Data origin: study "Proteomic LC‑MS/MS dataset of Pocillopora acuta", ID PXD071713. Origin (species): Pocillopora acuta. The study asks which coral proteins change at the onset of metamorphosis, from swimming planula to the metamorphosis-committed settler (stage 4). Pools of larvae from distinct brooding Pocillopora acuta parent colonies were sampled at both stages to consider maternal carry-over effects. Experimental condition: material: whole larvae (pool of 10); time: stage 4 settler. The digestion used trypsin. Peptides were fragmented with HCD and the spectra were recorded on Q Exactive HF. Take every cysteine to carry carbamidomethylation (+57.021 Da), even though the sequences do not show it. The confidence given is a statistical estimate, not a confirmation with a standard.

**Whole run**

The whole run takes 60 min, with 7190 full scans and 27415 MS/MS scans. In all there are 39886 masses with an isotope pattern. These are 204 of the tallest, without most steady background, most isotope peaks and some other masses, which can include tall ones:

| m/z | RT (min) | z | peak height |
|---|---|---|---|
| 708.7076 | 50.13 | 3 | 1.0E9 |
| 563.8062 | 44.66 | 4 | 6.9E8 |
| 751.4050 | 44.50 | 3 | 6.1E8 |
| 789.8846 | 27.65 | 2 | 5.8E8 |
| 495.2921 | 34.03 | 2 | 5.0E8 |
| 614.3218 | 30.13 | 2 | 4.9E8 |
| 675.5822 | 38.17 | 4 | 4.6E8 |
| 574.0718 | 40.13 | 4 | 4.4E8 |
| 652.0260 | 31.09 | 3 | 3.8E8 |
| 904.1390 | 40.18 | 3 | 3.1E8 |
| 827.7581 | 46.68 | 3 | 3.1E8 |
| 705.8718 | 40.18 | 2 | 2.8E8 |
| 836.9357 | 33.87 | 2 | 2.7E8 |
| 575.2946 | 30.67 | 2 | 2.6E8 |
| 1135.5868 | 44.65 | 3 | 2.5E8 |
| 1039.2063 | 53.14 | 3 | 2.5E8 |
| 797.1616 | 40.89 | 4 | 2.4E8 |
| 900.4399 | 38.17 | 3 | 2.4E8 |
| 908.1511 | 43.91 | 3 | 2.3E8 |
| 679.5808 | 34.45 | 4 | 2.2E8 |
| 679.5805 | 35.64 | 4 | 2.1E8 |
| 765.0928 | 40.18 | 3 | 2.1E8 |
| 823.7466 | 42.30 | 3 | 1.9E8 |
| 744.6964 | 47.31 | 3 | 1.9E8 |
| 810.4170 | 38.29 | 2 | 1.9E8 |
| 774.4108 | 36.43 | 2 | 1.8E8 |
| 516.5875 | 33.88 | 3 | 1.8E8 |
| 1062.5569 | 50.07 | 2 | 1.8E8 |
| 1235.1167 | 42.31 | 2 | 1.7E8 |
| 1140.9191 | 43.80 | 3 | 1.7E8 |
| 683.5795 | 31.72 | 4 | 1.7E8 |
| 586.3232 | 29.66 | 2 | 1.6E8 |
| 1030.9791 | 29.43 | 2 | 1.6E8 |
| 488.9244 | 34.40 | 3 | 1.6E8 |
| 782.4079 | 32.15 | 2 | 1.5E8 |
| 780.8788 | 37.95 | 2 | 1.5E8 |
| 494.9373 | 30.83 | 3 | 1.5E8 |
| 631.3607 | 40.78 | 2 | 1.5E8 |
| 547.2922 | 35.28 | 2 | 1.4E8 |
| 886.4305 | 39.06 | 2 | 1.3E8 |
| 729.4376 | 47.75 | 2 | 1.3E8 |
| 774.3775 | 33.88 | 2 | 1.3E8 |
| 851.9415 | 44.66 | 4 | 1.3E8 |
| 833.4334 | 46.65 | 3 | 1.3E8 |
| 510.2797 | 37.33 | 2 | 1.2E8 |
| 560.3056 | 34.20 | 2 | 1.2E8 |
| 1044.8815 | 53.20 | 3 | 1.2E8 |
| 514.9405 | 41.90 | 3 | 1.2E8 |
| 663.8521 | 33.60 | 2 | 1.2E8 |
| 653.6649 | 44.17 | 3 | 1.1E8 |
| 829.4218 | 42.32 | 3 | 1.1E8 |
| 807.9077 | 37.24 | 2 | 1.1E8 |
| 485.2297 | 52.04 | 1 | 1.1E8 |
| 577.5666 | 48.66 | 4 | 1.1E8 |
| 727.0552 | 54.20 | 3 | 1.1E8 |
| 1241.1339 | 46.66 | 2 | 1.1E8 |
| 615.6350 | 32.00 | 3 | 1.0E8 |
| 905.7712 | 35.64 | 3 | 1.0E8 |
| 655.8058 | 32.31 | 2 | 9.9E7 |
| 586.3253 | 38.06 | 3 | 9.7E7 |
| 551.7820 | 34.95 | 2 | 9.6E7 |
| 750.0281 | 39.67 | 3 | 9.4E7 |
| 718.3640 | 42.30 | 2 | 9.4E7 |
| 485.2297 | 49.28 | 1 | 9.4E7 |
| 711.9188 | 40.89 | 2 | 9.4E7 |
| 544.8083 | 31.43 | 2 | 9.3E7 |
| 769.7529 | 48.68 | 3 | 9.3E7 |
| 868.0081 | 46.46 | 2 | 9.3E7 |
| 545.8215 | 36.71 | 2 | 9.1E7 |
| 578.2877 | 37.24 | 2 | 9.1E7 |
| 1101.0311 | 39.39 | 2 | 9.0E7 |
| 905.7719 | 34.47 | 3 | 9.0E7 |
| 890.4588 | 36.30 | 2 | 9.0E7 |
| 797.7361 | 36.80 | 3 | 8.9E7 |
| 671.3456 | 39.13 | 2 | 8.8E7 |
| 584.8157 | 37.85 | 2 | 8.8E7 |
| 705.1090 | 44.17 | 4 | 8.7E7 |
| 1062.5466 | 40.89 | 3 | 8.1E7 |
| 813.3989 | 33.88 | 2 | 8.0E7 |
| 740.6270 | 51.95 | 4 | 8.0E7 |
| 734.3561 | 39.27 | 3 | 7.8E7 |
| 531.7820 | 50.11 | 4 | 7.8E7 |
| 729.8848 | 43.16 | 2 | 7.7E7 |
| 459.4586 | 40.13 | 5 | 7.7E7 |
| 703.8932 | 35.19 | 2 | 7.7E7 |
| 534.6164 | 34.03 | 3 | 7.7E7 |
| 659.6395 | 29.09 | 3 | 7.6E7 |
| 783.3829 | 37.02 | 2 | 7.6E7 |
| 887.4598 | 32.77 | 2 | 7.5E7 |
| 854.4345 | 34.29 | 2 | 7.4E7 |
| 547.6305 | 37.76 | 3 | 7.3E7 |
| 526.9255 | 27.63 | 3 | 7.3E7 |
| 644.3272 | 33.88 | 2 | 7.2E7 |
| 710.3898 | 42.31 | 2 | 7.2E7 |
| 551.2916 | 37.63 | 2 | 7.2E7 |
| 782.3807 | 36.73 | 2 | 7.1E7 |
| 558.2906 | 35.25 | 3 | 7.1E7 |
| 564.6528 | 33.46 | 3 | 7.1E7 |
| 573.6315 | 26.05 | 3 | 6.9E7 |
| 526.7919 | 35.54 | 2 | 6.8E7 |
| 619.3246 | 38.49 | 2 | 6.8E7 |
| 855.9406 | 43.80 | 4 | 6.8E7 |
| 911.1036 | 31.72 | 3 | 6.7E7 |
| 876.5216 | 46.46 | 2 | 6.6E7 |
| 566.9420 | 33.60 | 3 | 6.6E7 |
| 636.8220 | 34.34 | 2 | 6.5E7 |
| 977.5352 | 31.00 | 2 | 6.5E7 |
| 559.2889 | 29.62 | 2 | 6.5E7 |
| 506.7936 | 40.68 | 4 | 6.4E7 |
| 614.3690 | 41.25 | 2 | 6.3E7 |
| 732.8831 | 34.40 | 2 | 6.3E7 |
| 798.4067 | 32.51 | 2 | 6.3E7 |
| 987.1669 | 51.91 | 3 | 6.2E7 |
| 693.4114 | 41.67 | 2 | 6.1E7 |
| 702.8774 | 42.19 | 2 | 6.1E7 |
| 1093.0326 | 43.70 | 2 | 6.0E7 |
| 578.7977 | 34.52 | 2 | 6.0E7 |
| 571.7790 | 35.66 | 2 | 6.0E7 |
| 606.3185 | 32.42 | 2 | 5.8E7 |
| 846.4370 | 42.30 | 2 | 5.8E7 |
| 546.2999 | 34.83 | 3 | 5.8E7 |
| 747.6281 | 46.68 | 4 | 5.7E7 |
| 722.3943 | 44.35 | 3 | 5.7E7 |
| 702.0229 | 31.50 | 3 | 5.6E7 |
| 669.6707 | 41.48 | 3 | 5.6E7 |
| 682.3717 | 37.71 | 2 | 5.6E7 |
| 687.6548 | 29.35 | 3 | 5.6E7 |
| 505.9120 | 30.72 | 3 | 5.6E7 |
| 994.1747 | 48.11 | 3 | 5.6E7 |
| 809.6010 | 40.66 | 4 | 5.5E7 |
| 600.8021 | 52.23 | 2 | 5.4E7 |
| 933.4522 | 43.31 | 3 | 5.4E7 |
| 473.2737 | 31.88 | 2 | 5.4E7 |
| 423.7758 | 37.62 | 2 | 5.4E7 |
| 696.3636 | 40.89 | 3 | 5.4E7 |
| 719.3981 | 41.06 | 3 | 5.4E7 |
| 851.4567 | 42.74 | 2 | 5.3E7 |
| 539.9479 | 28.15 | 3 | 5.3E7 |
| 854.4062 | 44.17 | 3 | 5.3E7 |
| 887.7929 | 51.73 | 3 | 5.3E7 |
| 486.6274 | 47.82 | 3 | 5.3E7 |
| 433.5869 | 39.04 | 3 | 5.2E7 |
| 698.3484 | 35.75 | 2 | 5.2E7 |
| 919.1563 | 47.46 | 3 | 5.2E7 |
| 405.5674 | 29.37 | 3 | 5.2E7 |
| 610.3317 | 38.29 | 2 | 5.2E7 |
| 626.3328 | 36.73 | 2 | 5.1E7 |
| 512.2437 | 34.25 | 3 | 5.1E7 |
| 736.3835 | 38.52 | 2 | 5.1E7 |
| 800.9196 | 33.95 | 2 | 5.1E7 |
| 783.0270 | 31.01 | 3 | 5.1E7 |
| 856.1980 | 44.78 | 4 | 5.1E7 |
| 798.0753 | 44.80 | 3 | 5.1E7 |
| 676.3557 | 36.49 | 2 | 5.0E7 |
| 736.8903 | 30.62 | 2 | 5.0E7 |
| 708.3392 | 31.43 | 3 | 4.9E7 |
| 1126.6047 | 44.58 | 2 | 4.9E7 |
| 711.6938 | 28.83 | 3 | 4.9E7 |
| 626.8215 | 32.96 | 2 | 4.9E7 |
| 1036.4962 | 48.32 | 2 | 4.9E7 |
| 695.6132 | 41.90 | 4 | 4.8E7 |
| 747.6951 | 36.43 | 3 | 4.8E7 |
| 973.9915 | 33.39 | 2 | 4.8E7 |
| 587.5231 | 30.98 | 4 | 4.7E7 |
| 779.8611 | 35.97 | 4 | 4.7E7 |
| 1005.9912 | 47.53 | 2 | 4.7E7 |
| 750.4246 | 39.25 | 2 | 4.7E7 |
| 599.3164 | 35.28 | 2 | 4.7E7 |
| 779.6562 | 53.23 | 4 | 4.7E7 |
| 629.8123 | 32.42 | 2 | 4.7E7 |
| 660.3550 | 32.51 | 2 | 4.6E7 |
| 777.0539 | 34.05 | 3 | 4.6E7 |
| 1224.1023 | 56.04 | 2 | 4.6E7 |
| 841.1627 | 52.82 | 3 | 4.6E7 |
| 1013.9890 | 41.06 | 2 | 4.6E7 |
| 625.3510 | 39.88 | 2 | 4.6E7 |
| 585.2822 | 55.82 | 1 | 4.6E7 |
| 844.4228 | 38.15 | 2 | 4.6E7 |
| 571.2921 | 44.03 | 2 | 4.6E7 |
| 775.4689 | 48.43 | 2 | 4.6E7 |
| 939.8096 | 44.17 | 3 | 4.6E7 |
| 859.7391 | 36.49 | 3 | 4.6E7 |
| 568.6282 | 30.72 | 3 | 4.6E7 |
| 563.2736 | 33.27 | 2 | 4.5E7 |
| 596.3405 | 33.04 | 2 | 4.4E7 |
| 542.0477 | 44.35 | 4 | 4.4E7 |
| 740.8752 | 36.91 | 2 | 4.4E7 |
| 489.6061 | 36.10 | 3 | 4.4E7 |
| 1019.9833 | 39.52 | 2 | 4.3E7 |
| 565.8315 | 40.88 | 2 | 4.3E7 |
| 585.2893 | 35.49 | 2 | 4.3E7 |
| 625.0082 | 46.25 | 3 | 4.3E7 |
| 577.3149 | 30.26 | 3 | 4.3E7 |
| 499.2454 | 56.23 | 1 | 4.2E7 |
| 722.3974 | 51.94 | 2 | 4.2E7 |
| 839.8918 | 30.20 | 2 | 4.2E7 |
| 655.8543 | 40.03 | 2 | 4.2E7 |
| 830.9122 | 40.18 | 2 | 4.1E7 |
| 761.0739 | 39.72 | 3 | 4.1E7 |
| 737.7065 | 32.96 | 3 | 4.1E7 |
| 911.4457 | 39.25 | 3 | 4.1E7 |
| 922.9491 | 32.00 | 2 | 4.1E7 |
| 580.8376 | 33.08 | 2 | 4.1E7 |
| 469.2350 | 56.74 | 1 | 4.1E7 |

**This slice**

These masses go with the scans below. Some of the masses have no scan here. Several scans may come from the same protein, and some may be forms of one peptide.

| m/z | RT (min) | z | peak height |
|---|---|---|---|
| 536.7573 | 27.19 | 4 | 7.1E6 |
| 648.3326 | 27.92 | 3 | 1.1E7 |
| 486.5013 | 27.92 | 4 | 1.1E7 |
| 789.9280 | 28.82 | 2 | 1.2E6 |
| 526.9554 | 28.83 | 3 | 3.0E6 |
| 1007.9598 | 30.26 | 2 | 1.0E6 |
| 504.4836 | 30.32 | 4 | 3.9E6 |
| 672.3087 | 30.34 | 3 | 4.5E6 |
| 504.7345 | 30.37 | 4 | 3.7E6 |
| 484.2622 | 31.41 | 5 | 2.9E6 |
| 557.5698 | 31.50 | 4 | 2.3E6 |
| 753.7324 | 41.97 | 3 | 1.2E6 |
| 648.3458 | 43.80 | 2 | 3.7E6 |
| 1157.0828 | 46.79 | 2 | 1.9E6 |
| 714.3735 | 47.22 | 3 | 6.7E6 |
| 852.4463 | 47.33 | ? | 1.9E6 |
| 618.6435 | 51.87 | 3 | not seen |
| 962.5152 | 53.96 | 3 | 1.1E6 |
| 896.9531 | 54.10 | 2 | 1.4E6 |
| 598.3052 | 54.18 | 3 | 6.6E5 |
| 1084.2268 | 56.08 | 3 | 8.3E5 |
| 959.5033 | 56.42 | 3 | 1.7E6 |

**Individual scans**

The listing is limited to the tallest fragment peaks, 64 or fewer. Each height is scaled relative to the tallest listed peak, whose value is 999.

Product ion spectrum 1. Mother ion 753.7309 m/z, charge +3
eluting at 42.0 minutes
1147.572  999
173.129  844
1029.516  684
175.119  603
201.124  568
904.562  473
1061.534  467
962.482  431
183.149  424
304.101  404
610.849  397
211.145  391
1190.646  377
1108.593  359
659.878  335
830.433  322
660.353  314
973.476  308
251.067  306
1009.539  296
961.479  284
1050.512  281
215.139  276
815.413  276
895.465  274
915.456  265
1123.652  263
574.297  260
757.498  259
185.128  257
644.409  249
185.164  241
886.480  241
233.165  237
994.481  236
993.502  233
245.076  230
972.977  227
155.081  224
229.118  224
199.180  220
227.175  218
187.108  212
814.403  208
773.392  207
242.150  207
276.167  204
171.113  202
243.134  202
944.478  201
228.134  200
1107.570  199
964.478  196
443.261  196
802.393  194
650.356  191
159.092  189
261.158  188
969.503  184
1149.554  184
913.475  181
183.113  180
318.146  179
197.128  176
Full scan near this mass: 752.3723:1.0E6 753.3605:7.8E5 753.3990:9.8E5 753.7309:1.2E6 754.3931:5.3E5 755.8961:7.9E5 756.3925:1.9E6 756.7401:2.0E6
Best candidate: FKKDYLNDDDVFLVDLGLK picked at isotope +2
ID confidence: 0.35
Also possible: none in contention
Protein: Gelsolin-like domain-containing protein (pdam_00008585, A0A3M6U857, Pocillopora damicornis), if the peptide is right
Annotation: y8 904.562, b16-NH3^2 962.482, y6 644.409, b2 276.167

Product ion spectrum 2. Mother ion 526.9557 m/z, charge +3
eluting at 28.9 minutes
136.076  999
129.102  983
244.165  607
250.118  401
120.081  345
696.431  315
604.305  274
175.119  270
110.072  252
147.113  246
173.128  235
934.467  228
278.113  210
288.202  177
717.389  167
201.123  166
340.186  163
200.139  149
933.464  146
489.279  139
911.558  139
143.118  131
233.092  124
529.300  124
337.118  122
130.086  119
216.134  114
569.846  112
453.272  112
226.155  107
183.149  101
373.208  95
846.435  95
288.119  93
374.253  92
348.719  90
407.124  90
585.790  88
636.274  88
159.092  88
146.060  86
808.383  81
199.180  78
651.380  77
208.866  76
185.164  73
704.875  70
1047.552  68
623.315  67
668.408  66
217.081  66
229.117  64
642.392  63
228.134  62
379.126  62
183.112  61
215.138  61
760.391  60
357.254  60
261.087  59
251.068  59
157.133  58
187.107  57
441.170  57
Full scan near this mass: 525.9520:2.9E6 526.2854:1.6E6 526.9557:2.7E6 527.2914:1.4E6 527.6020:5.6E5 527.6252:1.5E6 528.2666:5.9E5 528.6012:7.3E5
Best candidate: NYYNISKPIEIPK
ID confidence: 0.99
Also possible: none in contention
Protein: Piwi-like protein 1 (pdam_00014203, A0A3M6V534, Pocillopora damicornis)
Annotation: imm(Y) 136.076, y1-H2O 129.102, y2 244.165, a2 250.118, y6 696.431, y1 147.113, b2 278.113, int. PIE 340.186, y8 911.558, y1-NH3 130.086, y10^2 569.846, int. PIEI 453.272, y2-H2O 226.155, y6^2 348.719, y11^2 651.380, y3 357.254, b2-NH3 261.087, b3 441.170
Probable second peptide in the scan: KTADLLSELDDAKR, 3+, precursor 525.62. Ions: y1 175.119, y3 374.253, y4 489.279, b5 529.300, y5 604.305, y6 717.389, y7 846.435, y8 933.464

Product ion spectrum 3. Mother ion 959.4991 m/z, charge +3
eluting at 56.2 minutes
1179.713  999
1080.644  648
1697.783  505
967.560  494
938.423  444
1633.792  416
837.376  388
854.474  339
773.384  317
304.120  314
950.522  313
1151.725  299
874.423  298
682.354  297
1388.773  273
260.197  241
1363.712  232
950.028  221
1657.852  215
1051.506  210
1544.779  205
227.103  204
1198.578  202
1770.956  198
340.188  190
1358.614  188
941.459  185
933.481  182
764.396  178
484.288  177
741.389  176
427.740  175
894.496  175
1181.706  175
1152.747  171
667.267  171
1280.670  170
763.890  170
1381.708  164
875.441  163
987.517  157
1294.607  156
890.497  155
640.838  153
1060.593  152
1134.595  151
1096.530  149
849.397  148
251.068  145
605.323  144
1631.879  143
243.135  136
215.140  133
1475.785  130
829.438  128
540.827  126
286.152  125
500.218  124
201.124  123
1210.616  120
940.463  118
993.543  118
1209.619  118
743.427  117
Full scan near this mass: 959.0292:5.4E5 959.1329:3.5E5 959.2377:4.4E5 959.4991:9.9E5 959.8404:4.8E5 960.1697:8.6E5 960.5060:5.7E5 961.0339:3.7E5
Best candidate: TRIPSGELLLVPELCFLTGLTDEM(ox)R
ID confidence: 0.90
Also possible: none in contention
Protein: Piwi-like protein 1 (pdam_00014203, A0A3M6V534, Pocillopora damicornis)
Annotation: b11 1179.713, b10 1080.644, y14 1697.783, b9 967.560, y8 938.423, y14-CH4SO 1633.792, y7 837.376, b8 854.474, y7-CH4SO 773.384, b9-NH3 950.522, y8-CH4SO 874.423, b13-NH3 1388.773, y9 1051.506, int. PE 227.103, y10 1198.578, int. PEL 340.188, y11 1358.614, b9^2 484.288, b7 741.389, b8^2 427.740, y5 667.267, y9-CH4SO 987.517, y11-CH4SO 1294.607, y14^2 849.397, int. EL 243.135, int. LT 215.140, b10^2 540.827, int. PELC 500.218

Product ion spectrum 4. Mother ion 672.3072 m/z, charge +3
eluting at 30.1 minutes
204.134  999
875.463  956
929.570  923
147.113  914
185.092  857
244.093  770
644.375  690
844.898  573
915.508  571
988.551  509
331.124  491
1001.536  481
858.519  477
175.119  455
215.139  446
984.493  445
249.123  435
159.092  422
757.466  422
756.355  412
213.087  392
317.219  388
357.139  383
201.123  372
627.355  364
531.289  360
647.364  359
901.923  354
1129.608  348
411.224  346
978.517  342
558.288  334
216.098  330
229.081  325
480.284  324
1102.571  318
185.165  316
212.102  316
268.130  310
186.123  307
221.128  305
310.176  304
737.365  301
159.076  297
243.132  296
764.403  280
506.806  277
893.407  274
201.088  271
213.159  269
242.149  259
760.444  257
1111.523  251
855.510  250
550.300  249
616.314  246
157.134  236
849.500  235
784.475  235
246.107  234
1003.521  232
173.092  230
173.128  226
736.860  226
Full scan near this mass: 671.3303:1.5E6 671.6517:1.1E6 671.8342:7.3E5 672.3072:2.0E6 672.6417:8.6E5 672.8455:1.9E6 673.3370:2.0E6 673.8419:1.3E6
Best candidate: DPNSEELDHDVHFYIGK
ID confidence: 0.99
Also possible: none in contention
Protein: Gelsolin-like domain-containing protein (pdam_00008585, A0A3M6U857, Pocillopora damicornis)
Annotation: y2 204.134, y1 147.113, a2 185.092, y14^2 844.898, int. NSE 331.124, b2 213.087, y3 317.219, y5 627.355, y15^2 901.923, y8 978.517, y9^2 558.288, y4 480.284, y2-H2O 186.123, y12^2 iso1 737.365, y6 764.403, y15-NH3^2 893.407, y12^2 736.860

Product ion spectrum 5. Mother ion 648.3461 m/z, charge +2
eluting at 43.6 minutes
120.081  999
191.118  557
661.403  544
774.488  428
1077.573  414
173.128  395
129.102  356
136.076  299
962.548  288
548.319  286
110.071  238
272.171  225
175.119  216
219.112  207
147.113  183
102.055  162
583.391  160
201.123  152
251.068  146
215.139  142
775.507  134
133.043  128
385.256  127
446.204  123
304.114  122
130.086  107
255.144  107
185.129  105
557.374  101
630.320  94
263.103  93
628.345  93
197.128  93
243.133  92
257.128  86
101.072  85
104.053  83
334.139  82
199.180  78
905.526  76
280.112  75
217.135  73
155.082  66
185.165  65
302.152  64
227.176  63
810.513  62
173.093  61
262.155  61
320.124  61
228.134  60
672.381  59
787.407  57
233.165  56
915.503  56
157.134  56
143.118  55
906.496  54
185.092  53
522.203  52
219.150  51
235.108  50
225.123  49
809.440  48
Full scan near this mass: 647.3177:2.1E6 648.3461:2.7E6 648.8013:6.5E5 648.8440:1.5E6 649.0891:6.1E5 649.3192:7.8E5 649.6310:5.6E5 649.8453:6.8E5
Best candidate: AFDGMILYLPR
ID confidence: 0.99
Also possible: none in contention
Protein: Piwi-like protein 1 (pdam_00014203, A0A3M6V534, Pocillopora damicornis)
Annotation: imm(F) 120.081, a2 191.118, y5 661.403, y6 774.488, y9 1077.573, imm(Y) 136.076, y8 962.548, y4 548.319, y2 272.171, y1 175.119, b2 219.112, y3 385.256, y2-NH3 255.144, int. FD 263.103, imm(M) 104.053, b3 334.139, int. IL-CO 199.180, y7 905.526, int. GMI 302.152, int. IL 227.176, int. FDG 320.124, b5 522.203, int. FD-CO 235.108

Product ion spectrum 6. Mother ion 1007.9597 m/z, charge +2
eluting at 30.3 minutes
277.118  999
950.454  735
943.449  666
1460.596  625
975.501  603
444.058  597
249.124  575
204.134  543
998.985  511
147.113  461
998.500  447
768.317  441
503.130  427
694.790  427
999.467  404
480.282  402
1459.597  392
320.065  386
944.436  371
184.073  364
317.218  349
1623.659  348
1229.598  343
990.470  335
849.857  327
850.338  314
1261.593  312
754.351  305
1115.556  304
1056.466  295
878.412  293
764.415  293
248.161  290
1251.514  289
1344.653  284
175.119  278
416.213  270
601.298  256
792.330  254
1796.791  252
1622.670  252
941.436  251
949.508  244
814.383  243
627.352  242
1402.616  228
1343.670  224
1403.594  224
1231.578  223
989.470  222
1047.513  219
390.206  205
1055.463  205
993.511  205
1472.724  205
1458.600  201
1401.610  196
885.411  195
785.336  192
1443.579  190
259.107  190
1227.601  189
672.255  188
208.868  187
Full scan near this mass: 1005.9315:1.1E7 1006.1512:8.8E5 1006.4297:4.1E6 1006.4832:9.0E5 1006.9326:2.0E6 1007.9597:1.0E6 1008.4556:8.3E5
The same neutral mass as scan 4, at another charge and at about the same time. The peaks in common include scan 4's y1, y2, y3, y4, y5 and y6.
Best candidate: DPNSEELDHDVHFYIGK
ID confidence: 0.99
Also possible: none in contention
Protein: Gelsolin-like domain-containing protein (pdam_00008585, A0A3M6U857, Pocillopora damicornis)
Annotation: y16^2 950.454, y2 204.134, y1 147.113, b13^2 768.317, b12^2 694.790, parent-NH3^2 999.467, y4 480.282, y3 317.218, b14^2 849.857, y9 1115.556, y6 764.415, b11 1251.514, y16-H2O^2 941.436, y5 627.352, y11 1343.670, y12 1472.724, b7 785.336, b6 672.255

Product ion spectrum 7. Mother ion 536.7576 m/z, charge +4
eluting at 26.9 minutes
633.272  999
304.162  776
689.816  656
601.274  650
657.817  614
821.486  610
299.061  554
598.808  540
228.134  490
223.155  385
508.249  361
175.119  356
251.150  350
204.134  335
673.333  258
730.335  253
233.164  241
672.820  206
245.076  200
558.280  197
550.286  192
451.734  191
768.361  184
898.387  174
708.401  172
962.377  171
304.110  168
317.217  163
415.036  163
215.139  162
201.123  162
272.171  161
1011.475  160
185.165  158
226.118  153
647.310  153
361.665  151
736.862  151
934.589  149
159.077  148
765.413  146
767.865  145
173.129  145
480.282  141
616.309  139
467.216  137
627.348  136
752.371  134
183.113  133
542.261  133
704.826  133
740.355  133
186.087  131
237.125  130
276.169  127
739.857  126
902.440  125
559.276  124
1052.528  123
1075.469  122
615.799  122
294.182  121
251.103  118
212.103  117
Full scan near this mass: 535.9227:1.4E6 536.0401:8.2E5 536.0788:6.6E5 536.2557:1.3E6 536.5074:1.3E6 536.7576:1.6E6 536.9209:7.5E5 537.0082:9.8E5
Best candidate: KDPNSEELDHDVHFYIGK picked at isotope +1
ID confidence: 0.90
Also possible: none in contention
Protein: Gelsolin-like domain-containing protein (pdam_00008585, A0A3M6U857, Pocillopora damicornis)
Annotation: y2 204.134, y9^2 558.280, y3 317.217, b2-H2O 226.118, b16^3 647.310, y12^2 736.862, y4 480.282, y5 627.348, b5 542.261, y10^2 615.799

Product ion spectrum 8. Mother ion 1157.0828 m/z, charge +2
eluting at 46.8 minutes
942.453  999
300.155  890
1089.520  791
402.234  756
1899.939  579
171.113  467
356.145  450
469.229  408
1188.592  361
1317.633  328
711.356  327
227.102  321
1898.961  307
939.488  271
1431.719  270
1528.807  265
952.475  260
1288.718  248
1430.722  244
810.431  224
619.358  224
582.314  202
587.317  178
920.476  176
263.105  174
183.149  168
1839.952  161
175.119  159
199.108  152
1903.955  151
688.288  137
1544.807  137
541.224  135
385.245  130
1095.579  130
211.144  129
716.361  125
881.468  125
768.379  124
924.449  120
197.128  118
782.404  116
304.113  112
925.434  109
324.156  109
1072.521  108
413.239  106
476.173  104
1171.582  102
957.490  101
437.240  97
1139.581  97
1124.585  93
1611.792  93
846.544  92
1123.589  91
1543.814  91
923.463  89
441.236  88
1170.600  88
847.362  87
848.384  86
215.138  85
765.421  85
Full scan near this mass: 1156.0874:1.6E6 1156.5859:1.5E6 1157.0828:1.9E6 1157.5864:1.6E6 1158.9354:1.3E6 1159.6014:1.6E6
Best candidate: VAEIPEELLEVFPEEGQPGTK picked at isotope +2
ID confidence: 0.99
Also possible: none in contention
Protein: Gelsolin-like domain-containing protein (pdam_00008585, A0A3M6U857, Pocillopora damicornis)
Annotation: y9 942.453, b3 300.155, y10 1089.520, y4 402.234, b2 171.113, int. PEE 356.145, int. EIPE 469.229, y11 1188.592, y12 1317.633, int. PEELLE 711.356, int. PE 227.102, y17 1898.961, y13 iso1 1431.719, y13 1430.722, int. PEELL 582.314, y6 587.317, int. IP-CO 183.149, int. PE-CO 199.108, y14 iso1 1544.807, int. PEEGQ 541.224, a4 385.245, int. IP 211.144, y7 716.361, b8 881.468, b7 768.379, y9-H2O 924.449, y9-NH3 925.434, b4 413.239, b10 iso1 1124.585, b10 1123.589, y14 1543.814

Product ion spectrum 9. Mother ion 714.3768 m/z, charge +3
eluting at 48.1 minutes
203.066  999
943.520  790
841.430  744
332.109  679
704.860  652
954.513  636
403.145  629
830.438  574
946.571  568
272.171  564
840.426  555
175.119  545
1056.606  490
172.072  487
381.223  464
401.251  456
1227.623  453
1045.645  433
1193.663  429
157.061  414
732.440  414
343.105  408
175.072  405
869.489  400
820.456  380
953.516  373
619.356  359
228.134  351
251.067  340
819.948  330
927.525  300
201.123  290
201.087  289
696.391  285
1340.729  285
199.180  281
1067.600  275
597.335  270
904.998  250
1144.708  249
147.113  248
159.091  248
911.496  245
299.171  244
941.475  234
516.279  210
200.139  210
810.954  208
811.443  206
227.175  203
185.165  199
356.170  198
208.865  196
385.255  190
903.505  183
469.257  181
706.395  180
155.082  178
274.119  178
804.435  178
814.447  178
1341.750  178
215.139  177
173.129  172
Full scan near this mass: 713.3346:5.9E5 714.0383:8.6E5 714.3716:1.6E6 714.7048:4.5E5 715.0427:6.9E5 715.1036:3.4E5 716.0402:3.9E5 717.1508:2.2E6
Best candidate: GNFSDSLQM(ox)VVTILTTNRK picked at isotope +1
ID confidence: 0.90
Also possible: none in contention
Protein: Piwi-like protein 1 (pdam_00014203, A0A3M6V534, Pocillopora damicornis)
Annotation: y8 946.571, b2 172.072, y9 1045.645, y6 732.440, y5 619.356, y10 1144.708, y1 147.113, y16^2 911.496

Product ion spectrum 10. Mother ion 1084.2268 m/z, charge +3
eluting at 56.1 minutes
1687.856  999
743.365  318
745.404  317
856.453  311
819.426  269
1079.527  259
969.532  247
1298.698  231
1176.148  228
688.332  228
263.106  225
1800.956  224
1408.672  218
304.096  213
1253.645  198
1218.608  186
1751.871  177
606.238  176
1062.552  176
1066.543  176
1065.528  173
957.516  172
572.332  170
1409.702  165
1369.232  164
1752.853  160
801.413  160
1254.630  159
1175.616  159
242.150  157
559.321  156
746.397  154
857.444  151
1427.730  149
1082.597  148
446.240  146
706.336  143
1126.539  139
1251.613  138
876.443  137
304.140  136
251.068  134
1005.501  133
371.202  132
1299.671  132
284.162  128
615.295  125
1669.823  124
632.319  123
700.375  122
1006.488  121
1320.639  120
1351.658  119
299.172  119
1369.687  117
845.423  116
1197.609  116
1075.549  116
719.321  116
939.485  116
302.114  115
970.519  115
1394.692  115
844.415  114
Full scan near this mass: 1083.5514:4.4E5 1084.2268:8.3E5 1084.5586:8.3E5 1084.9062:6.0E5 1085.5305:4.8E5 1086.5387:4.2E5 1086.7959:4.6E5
Best candidate: FGLQLWPGYSTSILPYETDILLSADVSHK
ID confidence: 0.90
Also possible: none in contention
Protein: Piwi-like protein 1 (pdam_00014203, A0A3M6V534, Pocillopora damicornis)
Annotation: y15 1687.856, y7 743.365, b6 745.404, y8 856.453, y9 969.532, y12 1298.698, y16 1800.956, y23^2 1253.645, int. PYETD 606.238, b9 1062.552, y17^2 957.516, y13-H2O 1409.702, b5 559.321, y13 1427.730, b4 446.240, y3 371.202, y15-H2O 1669.823, b12-NH3 1320.639, int. GLQ 299.172, int. PYETDI 719.321, y25-NH3^2 1394.692, y15^2 844.415

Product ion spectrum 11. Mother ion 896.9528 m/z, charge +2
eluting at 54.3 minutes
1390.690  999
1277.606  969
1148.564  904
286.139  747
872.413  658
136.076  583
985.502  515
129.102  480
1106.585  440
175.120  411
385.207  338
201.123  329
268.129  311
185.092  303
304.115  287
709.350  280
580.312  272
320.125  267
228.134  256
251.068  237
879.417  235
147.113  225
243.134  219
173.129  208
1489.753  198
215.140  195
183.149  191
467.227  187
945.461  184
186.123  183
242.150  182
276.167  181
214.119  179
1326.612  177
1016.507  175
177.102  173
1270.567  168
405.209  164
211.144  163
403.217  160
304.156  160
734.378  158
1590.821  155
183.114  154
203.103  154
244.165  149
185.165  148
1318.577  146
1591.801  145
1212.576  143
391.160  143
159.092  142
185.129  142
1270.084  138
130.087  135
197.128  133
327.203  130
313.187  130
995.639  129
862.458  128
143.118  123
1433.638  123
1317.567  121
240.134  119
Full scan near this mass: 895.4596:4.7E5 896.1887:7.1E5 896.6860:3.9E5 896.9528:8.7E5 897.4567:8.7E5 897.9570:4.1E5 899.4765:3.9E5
Best candidate: TTTVLEYLYELYER
ID confidence: 0.99
Also possible: none in contention
Protein: a variant or close relative of Piwi-like protein 1 (pdam_00014203, A0A3M6V534, Pocillopora damicornis)
Annotation: y10 1390.690, y9 1277.606, y8 1148.564, b3-H2O 286.139, y6 872.413, imm(Y) 136.076, y7 985.502, y1 175.120, b4-H2O 385.207, int. TV 201.123, b2-H2O 185.092, y5 709.350, y4 580.312, int. LE 243.134, int. TV-CO 173.129, b12 1489.753, int. LE-CO 215.140, y3 467.227, b4 403.217, b3 304.156, y12 1590.821, int. TV-H2O 183.114, b2 203.103

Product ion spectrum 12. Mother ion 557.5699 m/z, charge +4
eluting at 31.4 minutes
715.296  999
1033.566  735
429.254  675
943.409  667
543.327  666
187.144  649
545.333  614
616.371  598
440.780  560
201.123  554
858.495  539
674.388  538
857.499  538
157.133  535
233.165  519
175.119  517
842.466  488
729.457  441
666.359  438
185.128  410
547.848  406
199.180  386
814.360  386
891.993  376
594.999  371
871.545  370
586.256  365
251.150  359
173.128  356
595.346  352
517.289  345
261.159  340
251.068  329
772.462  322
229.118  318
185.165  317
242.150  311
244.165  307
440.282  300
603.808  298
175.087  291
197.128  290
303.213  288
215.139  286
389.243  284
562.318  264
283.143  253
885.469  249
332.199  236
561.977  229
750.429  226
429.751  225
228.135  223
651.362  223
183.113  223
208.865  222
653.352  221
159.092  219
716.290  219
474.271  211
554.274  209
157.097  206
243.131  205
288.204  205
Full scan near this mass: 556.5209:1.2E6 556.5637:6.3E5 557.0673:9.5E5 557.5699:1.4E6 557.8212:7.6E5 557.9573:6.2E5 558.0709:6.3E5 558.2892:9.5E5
Best candidate: LAFLVGQSLHKPPHIELAEK
ID confidence: 0.90
Also possible: none in contention
Protein: Piwi-like protein 1 (pdam_00014203, A0A3M6V534, Pocillopora damicornis)
Annotation: y9 1033.566, a2 157.133, y15^2 842.466, b2 185.128, y16^2 891.993, y16^3 594.999, y9^2 517.289, b3 332.199, y15^3 561.977

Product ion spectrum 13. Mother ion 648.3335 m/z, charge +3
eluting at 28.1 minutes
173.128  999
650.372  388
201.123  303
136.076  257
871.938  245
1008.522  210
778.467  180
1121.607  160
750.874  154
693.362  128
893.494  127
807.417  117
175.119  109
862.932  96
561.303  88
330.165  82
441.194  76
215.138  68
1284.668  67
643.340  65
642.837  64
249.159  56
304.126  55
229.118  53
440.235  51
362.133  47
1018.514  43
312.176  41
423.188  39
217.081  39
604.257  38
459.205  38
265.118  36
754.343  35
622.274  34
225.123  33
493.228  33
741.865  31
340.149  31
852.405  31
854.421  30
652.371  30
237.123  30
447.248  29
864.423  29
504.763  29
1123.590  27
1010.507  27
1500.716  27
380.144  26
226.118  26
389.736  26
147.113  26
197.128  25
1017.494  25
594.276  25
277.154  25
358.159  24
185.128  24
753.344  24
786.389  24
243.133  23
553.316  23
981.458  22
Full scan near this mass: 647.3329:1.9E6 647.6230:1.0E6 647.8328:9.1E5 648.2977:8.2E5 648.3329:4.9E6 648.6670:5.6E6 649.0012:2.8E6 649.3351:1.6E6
Best candidate: TVELDTYLDDKPIQHR
ID confidence: 0.99
Also possible: none in contention
Protein: Gelsolin-like domain-containing protein (pdam_00008585, A0A3M6U857, Pocillopora damicornis)
Annotation: a2 173.128, y5 650.372, b2 201.123, imm(Y) 136.076, y14^2 871.938, y8 1008.522, y6 778.467, y9 1121.607, y12^2 750.874, y11^2 693.362, y7 893.494, y13^2 807.417, y1 175.119, y14-H2O^2 862.932, y9^2 561.303, b3 330.165, int. EL-CO 215.138, y10 1284.668, y10^2 iso1 643.340, y10^2 642.837, int. YL-CO 249.159, int. VE 229.118, y3 440.235, int. DTY-H2O 362.133, y2 312.176, int. DT 217.081, int. ELDT 459.205, int. TY 265.118, int. EL-H2O 225.123, int. LDTY 493.228, y12-H2O^2 741.865, int. ELD-H2O 340.149, int. TY-CO 237.123, y7^2 447.248, y8^2 504.763, int. DTY 380.144, y6^2 389.736, int. YL 277.154, int. ELD 358.159, int. EL 243.133, y4 553.316

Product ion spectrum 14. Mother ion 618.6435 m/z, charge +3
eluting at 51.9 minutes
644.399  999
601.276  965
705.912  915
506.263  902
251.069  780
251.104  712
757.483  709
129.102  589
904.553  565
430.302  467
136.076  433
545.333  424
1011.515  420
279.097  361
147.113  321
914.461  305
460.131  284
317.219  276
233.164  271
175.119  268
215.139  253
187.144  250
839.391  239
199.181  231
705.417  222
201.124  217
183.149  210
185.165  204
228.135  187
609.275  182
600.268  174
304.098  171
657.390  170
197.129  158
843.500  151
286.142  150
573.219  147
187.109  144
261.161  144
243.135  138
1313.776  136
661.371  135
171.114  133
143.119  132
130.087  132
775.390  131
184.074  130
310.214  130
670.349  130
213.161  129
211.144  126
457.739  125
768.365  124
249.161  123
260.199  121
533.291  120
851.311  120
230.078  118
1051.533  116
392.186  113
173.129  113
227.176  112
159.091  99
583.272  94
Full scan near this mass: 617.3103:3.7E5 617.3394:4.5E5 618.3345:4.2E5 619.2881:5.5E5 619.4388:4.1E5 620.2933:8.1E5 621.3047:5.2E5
Best candidate: DYLNDDDVFLVDLGLK
ID confidence: 0.99
Also possible: none in contention
Protein: Gelsolin-like domain-containing protein (pdam_00008585, A0A3M6U857, Pocillopora damicornis)
Annotation: y6 644.399, a2 251.104, y7 757.483, y1-H2O 129.102, y8 904.553, y4 430.302, imm(Y) 136.076, y5 545.333, b2 279.097, y1 147.113, int. NDDD 460.131, y3 317.219, int. DLG 286.142, y1-NH3 130.087, y2 260.199, b7 851.311, b3 392.186

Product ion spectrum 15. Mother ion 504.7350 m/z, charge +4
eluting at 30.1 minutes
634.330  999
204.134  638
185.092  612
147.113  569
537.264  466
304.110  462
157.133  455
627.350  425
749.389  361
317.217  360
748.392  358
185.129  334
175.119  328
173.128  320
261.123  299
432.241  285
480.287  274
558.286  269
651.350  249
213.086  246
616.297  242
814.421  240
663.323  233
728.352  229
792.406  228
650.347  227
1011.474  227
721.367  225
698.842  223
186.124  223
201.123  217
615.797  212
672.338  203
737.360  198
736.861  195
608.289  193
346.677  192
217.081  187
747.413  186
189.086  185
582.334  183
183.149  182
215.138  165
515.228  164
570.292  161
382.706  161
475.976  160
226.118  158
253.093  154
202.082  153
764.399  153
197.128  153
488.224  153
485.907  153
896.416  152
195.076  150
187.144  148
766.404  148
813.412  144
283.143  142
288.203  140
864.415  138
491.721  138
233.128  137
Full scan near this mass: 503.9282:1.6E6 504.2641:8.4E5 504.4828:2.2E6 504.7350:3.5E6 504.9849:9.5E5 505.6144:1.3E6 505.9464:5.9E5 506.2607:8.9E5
Best candidate: DPNSEELDHDVHFYIGK picked at isotope +1
ID confidence: 0.98
Also possible: none in contention
Protein: Gelsolin-like domain-containing protein (pdam_00008585, A0A3M6U857, Pocillopora damicornis)
Annotation: y2 204.134, a2 185.092, y1 147.113, y5 627.350, y3 317.217, y7^2 432.241, y9^2 558.286, b2 213.086, y10^2 iso1 616.297, y12-NH3^2 728.352, y2-H2O 186.124, y10^2 615.797, y11^2 672.338, y12^2 iso1 737.360, y12^2 736.861, y6^2 382.706, b2-H2O 195.076

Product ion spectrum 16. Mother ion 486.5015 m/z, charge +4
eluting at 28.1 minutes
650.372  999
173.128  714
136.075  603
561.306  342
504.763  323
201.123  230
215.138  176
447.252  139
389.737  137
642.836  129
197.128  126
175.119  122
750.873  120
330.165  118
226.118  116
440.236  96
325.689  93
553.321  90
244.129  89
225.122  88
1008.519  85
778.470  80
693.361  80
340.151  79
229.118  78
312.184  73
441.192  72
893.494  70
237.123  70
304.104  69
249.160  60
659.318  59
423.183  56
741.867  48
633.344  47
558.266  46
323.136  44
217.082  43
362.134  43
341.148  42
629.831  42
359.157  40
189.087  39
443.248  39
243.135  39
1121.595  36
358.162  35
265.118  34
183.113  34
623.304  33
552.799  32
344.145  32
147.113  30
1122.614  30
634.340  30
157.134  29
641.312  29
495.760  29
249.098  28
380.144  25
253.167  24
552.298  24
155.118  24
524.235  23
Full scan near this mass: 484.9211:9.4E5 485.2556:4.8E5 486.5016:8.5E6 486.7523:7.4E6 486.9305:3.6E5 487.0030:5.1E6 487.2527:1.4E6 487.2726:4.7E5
The same neutral mass as scan 13, at another charge and at about the same time. The peaks in common include scan 13's y7^2, y8, y8^2, y9, y9^2, y10^2, y11^2 and y12^2.
Best candidate: TVELDTYLDDKPIQHR
ID confidence: 0.99
Also possible: none in contention
Protein: Gelsolin-like domain-containing protein (pdam_00008585, A0A3M6U857, Pocillopora damicornis)
Annotation: y5 650.372, a2 173.128, imm(Y) 136.075, y9^2 561.306, y8^2 504.763, b2 201.123, int. EL-CO 215.138, y7^2 447.252, y6^2 389.737, y10^2 642.836, y1 175.119, y12^2 750.873, b3 330.165, y3 440.236, y5^2 325.689, y4 553.321, int. DK 244.129, int. EL-H2O 225.122, y8 1008.519, y6 778.470, y11^2 693.361, int. ELD-H2O 340.151, int. VE 229.118, y7 893.494, int. TY-CO 237.123, b6 659.318, y12-H2O^2 741.867, y5-NH3 633.344, int. DT 217.082, int. DTY-H2O 362.134, int. DDK 359.157, int. DT-CO 189.087, b4 443.248, int. EL 243.135, y9 1121.595, int. ELD 358.162, int. TY 265.118, b2-H2O 183.113, y9-NH3^2 552.799, int. LDD 344.145, b6-H2O 641.312, y8-H2O^2 495.760, int. DTY 380.144, y9-H2O^2 552.298

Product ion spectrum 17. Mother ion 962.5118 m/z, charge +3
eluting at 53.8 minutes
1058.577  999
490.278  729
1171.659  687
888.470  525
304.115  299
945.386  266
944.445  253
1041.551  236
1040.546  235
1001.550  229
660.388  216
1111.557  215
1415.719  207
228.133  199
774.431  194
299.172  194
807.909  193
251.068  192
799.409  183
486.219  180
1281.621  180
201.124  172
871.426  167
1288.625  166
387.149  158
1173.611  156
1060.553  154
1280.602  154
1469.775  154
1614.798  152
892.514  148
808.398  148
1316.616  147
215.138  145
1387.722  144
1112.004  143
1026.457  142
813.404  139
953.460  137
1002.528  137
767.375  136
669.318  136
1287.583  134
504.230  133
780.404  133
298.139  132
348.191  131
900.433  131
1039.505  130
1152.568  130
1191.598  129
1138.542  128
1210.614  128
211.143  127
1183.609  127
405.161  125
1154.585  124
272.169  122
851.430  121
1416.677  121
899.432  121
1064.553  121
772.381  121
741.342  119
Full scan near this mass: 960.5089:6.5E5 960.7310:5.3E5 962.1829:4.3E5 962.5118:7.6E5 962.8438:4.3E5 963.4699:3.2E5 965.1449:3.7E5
Best candidate: STDTVFINTTHVVQAVIGLNNGLPFAR picked at isotope +1
ID confidence: 0.98
Also possible: none in contention
Protein: non-specific protein-tyrosine kinase (pdam_00008953, A0A3M6T7J6, Pocillopora damicornis)
Annotation: y10 1058.577, y4 490.278, y11 1171.659, y8 888.470, b3 304.115, y10-NH3 1041.551, y9 1001.550, y6 660.388, b13 1415.719, int. IN 228.133, y7 774.431, int. VQA 299.172, b15^2 807.909, b5-H2O 486.219, int. TV 201.124, b4-H2O 387.149, b15 1614.798, a13 1387.722, b5 504.230, int. TVF 348.191, int. LP 211.143, b4 405.161

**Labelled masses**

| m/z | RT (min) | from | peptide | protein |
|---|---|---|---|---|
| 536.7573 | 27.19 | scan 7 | KDPNSEELDHDVHFYIGK picked at isotope +1 | Gelsolin-like domain-containing protein (A0A3M6U857) |
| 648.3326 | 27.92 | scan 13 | TVELDTYLDDKPIQHR | Gelsolin-like domain-containing protein (A0A3M6U857) |
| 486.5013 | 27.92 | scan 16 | TVELDTYLDDKPIQHR | Gelsolin-like domain-containing protein (A0A3M6U857) |
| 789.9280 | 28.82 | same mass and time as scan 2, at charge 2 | NYYNISKPIEIPK | Piwi-like protein 1 (A0A3M6V534) |
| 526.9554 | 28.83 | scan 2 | NYYNISKPIEIPK | Piwi-like protein 1 (A0A3M6V534) |
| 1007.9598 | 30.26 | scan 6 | DPNSEELDHDVHFYIGK | Gelsolin-like domain-containing protein (A0A3M6U857) |
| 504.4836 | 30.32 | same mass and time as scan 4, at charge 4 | DPNSEELDHDVHFYIGK | Gelsolin-like domain-containing protein (A0A3M6U857) |
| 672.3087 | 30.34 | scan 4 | DPNSEELDHDVHFYIGK | Gelsolin-like domain-containing protein (A0A3M6U857) |
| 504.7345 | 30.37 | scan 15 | DPNSEELDHDVHFYIGK picked at isotope +1 | Gelsolin-like domain-containing protein (A0A3M6U857) |
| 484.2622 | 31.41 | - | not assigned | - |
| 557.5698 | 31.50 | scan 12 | LAFLVGQSLHKPPHIELAEK | Piwi-like protein 1 (A0A3M6V534) |
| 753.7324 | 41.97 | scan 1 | FKKDYLNDDDVFLVDLGLK picked at isotope +2 (only a guess) | Gelsolin-like domain-containing protein (A0A3M6U857), if the peptide is right |
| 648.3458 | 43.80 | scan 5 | AFDGMILYLPR | Piwi-like protein 1 (A0A3M6V534) |
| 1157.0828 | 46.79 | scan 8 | VAEIPEELLEVFPEEGQPGTK picked at isotope +2 | Gelsolin-like domain-containing protein (A0A3M6U857) |
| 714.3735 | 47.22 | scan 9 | GNFSDSLQM(ox)VVTILTTNRK picked at isotope +1 | Piwi-like protein 1 (A0A3M6V534) |
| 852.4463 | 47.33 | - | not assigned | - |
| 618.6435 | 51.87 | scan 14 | DYLNDDDVFLVDLGLK | Gelsolin-like domain-containing protein (A0A3M6U857) |
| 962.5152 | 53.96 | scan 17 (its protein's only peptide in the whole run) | STDTVFINTTHVVQAVIGLNNGLPFAR picked at isotope +1 | non-specific protein-tyrosine kinase (A0A3M6T7J6) (rests on one peptide) |
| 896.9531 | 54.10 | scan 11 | TTTVLEYLYELYER | a variant or close relative of Piwi-like protein 1 (A0A3M6V534) |
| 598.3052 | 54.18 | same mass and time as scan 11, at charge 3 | TTTVLEYLYELYER | a variant or close relative of Piwi-like protein 1 (A0A3M6V534) |
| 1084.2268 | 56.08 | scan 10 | FGLQLWPGYSTSILPYETDILLSADVSHK | Piwi-like protein 1 (A0A3M6V534) |
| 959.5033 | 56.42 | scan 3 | TRIPSGELLLVPELCFLTGLTDEM(ox)R | Piwi-like protein 1 (A0A3M6V534) |

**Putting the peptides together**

- Scans 2, 3, 5, 9, 10, 11 and 12: 7 peptides of Piwi-like protein 1 (pdam_00014203, A0A3M6V534, Pocillopora damicornis) or of its close relatives.
- Scans 4, 6, 7, 8, 13, 14, 15 and 16: 5 peptides of Gelsolin-like domain-containing protein (pdam_00008585, A0A3M6U857, Pocillopora damicornis). These scans cover residues 79-96, 110-125, 184-199 and 241-261 of its 350 residues. Scan 1 may belong here too.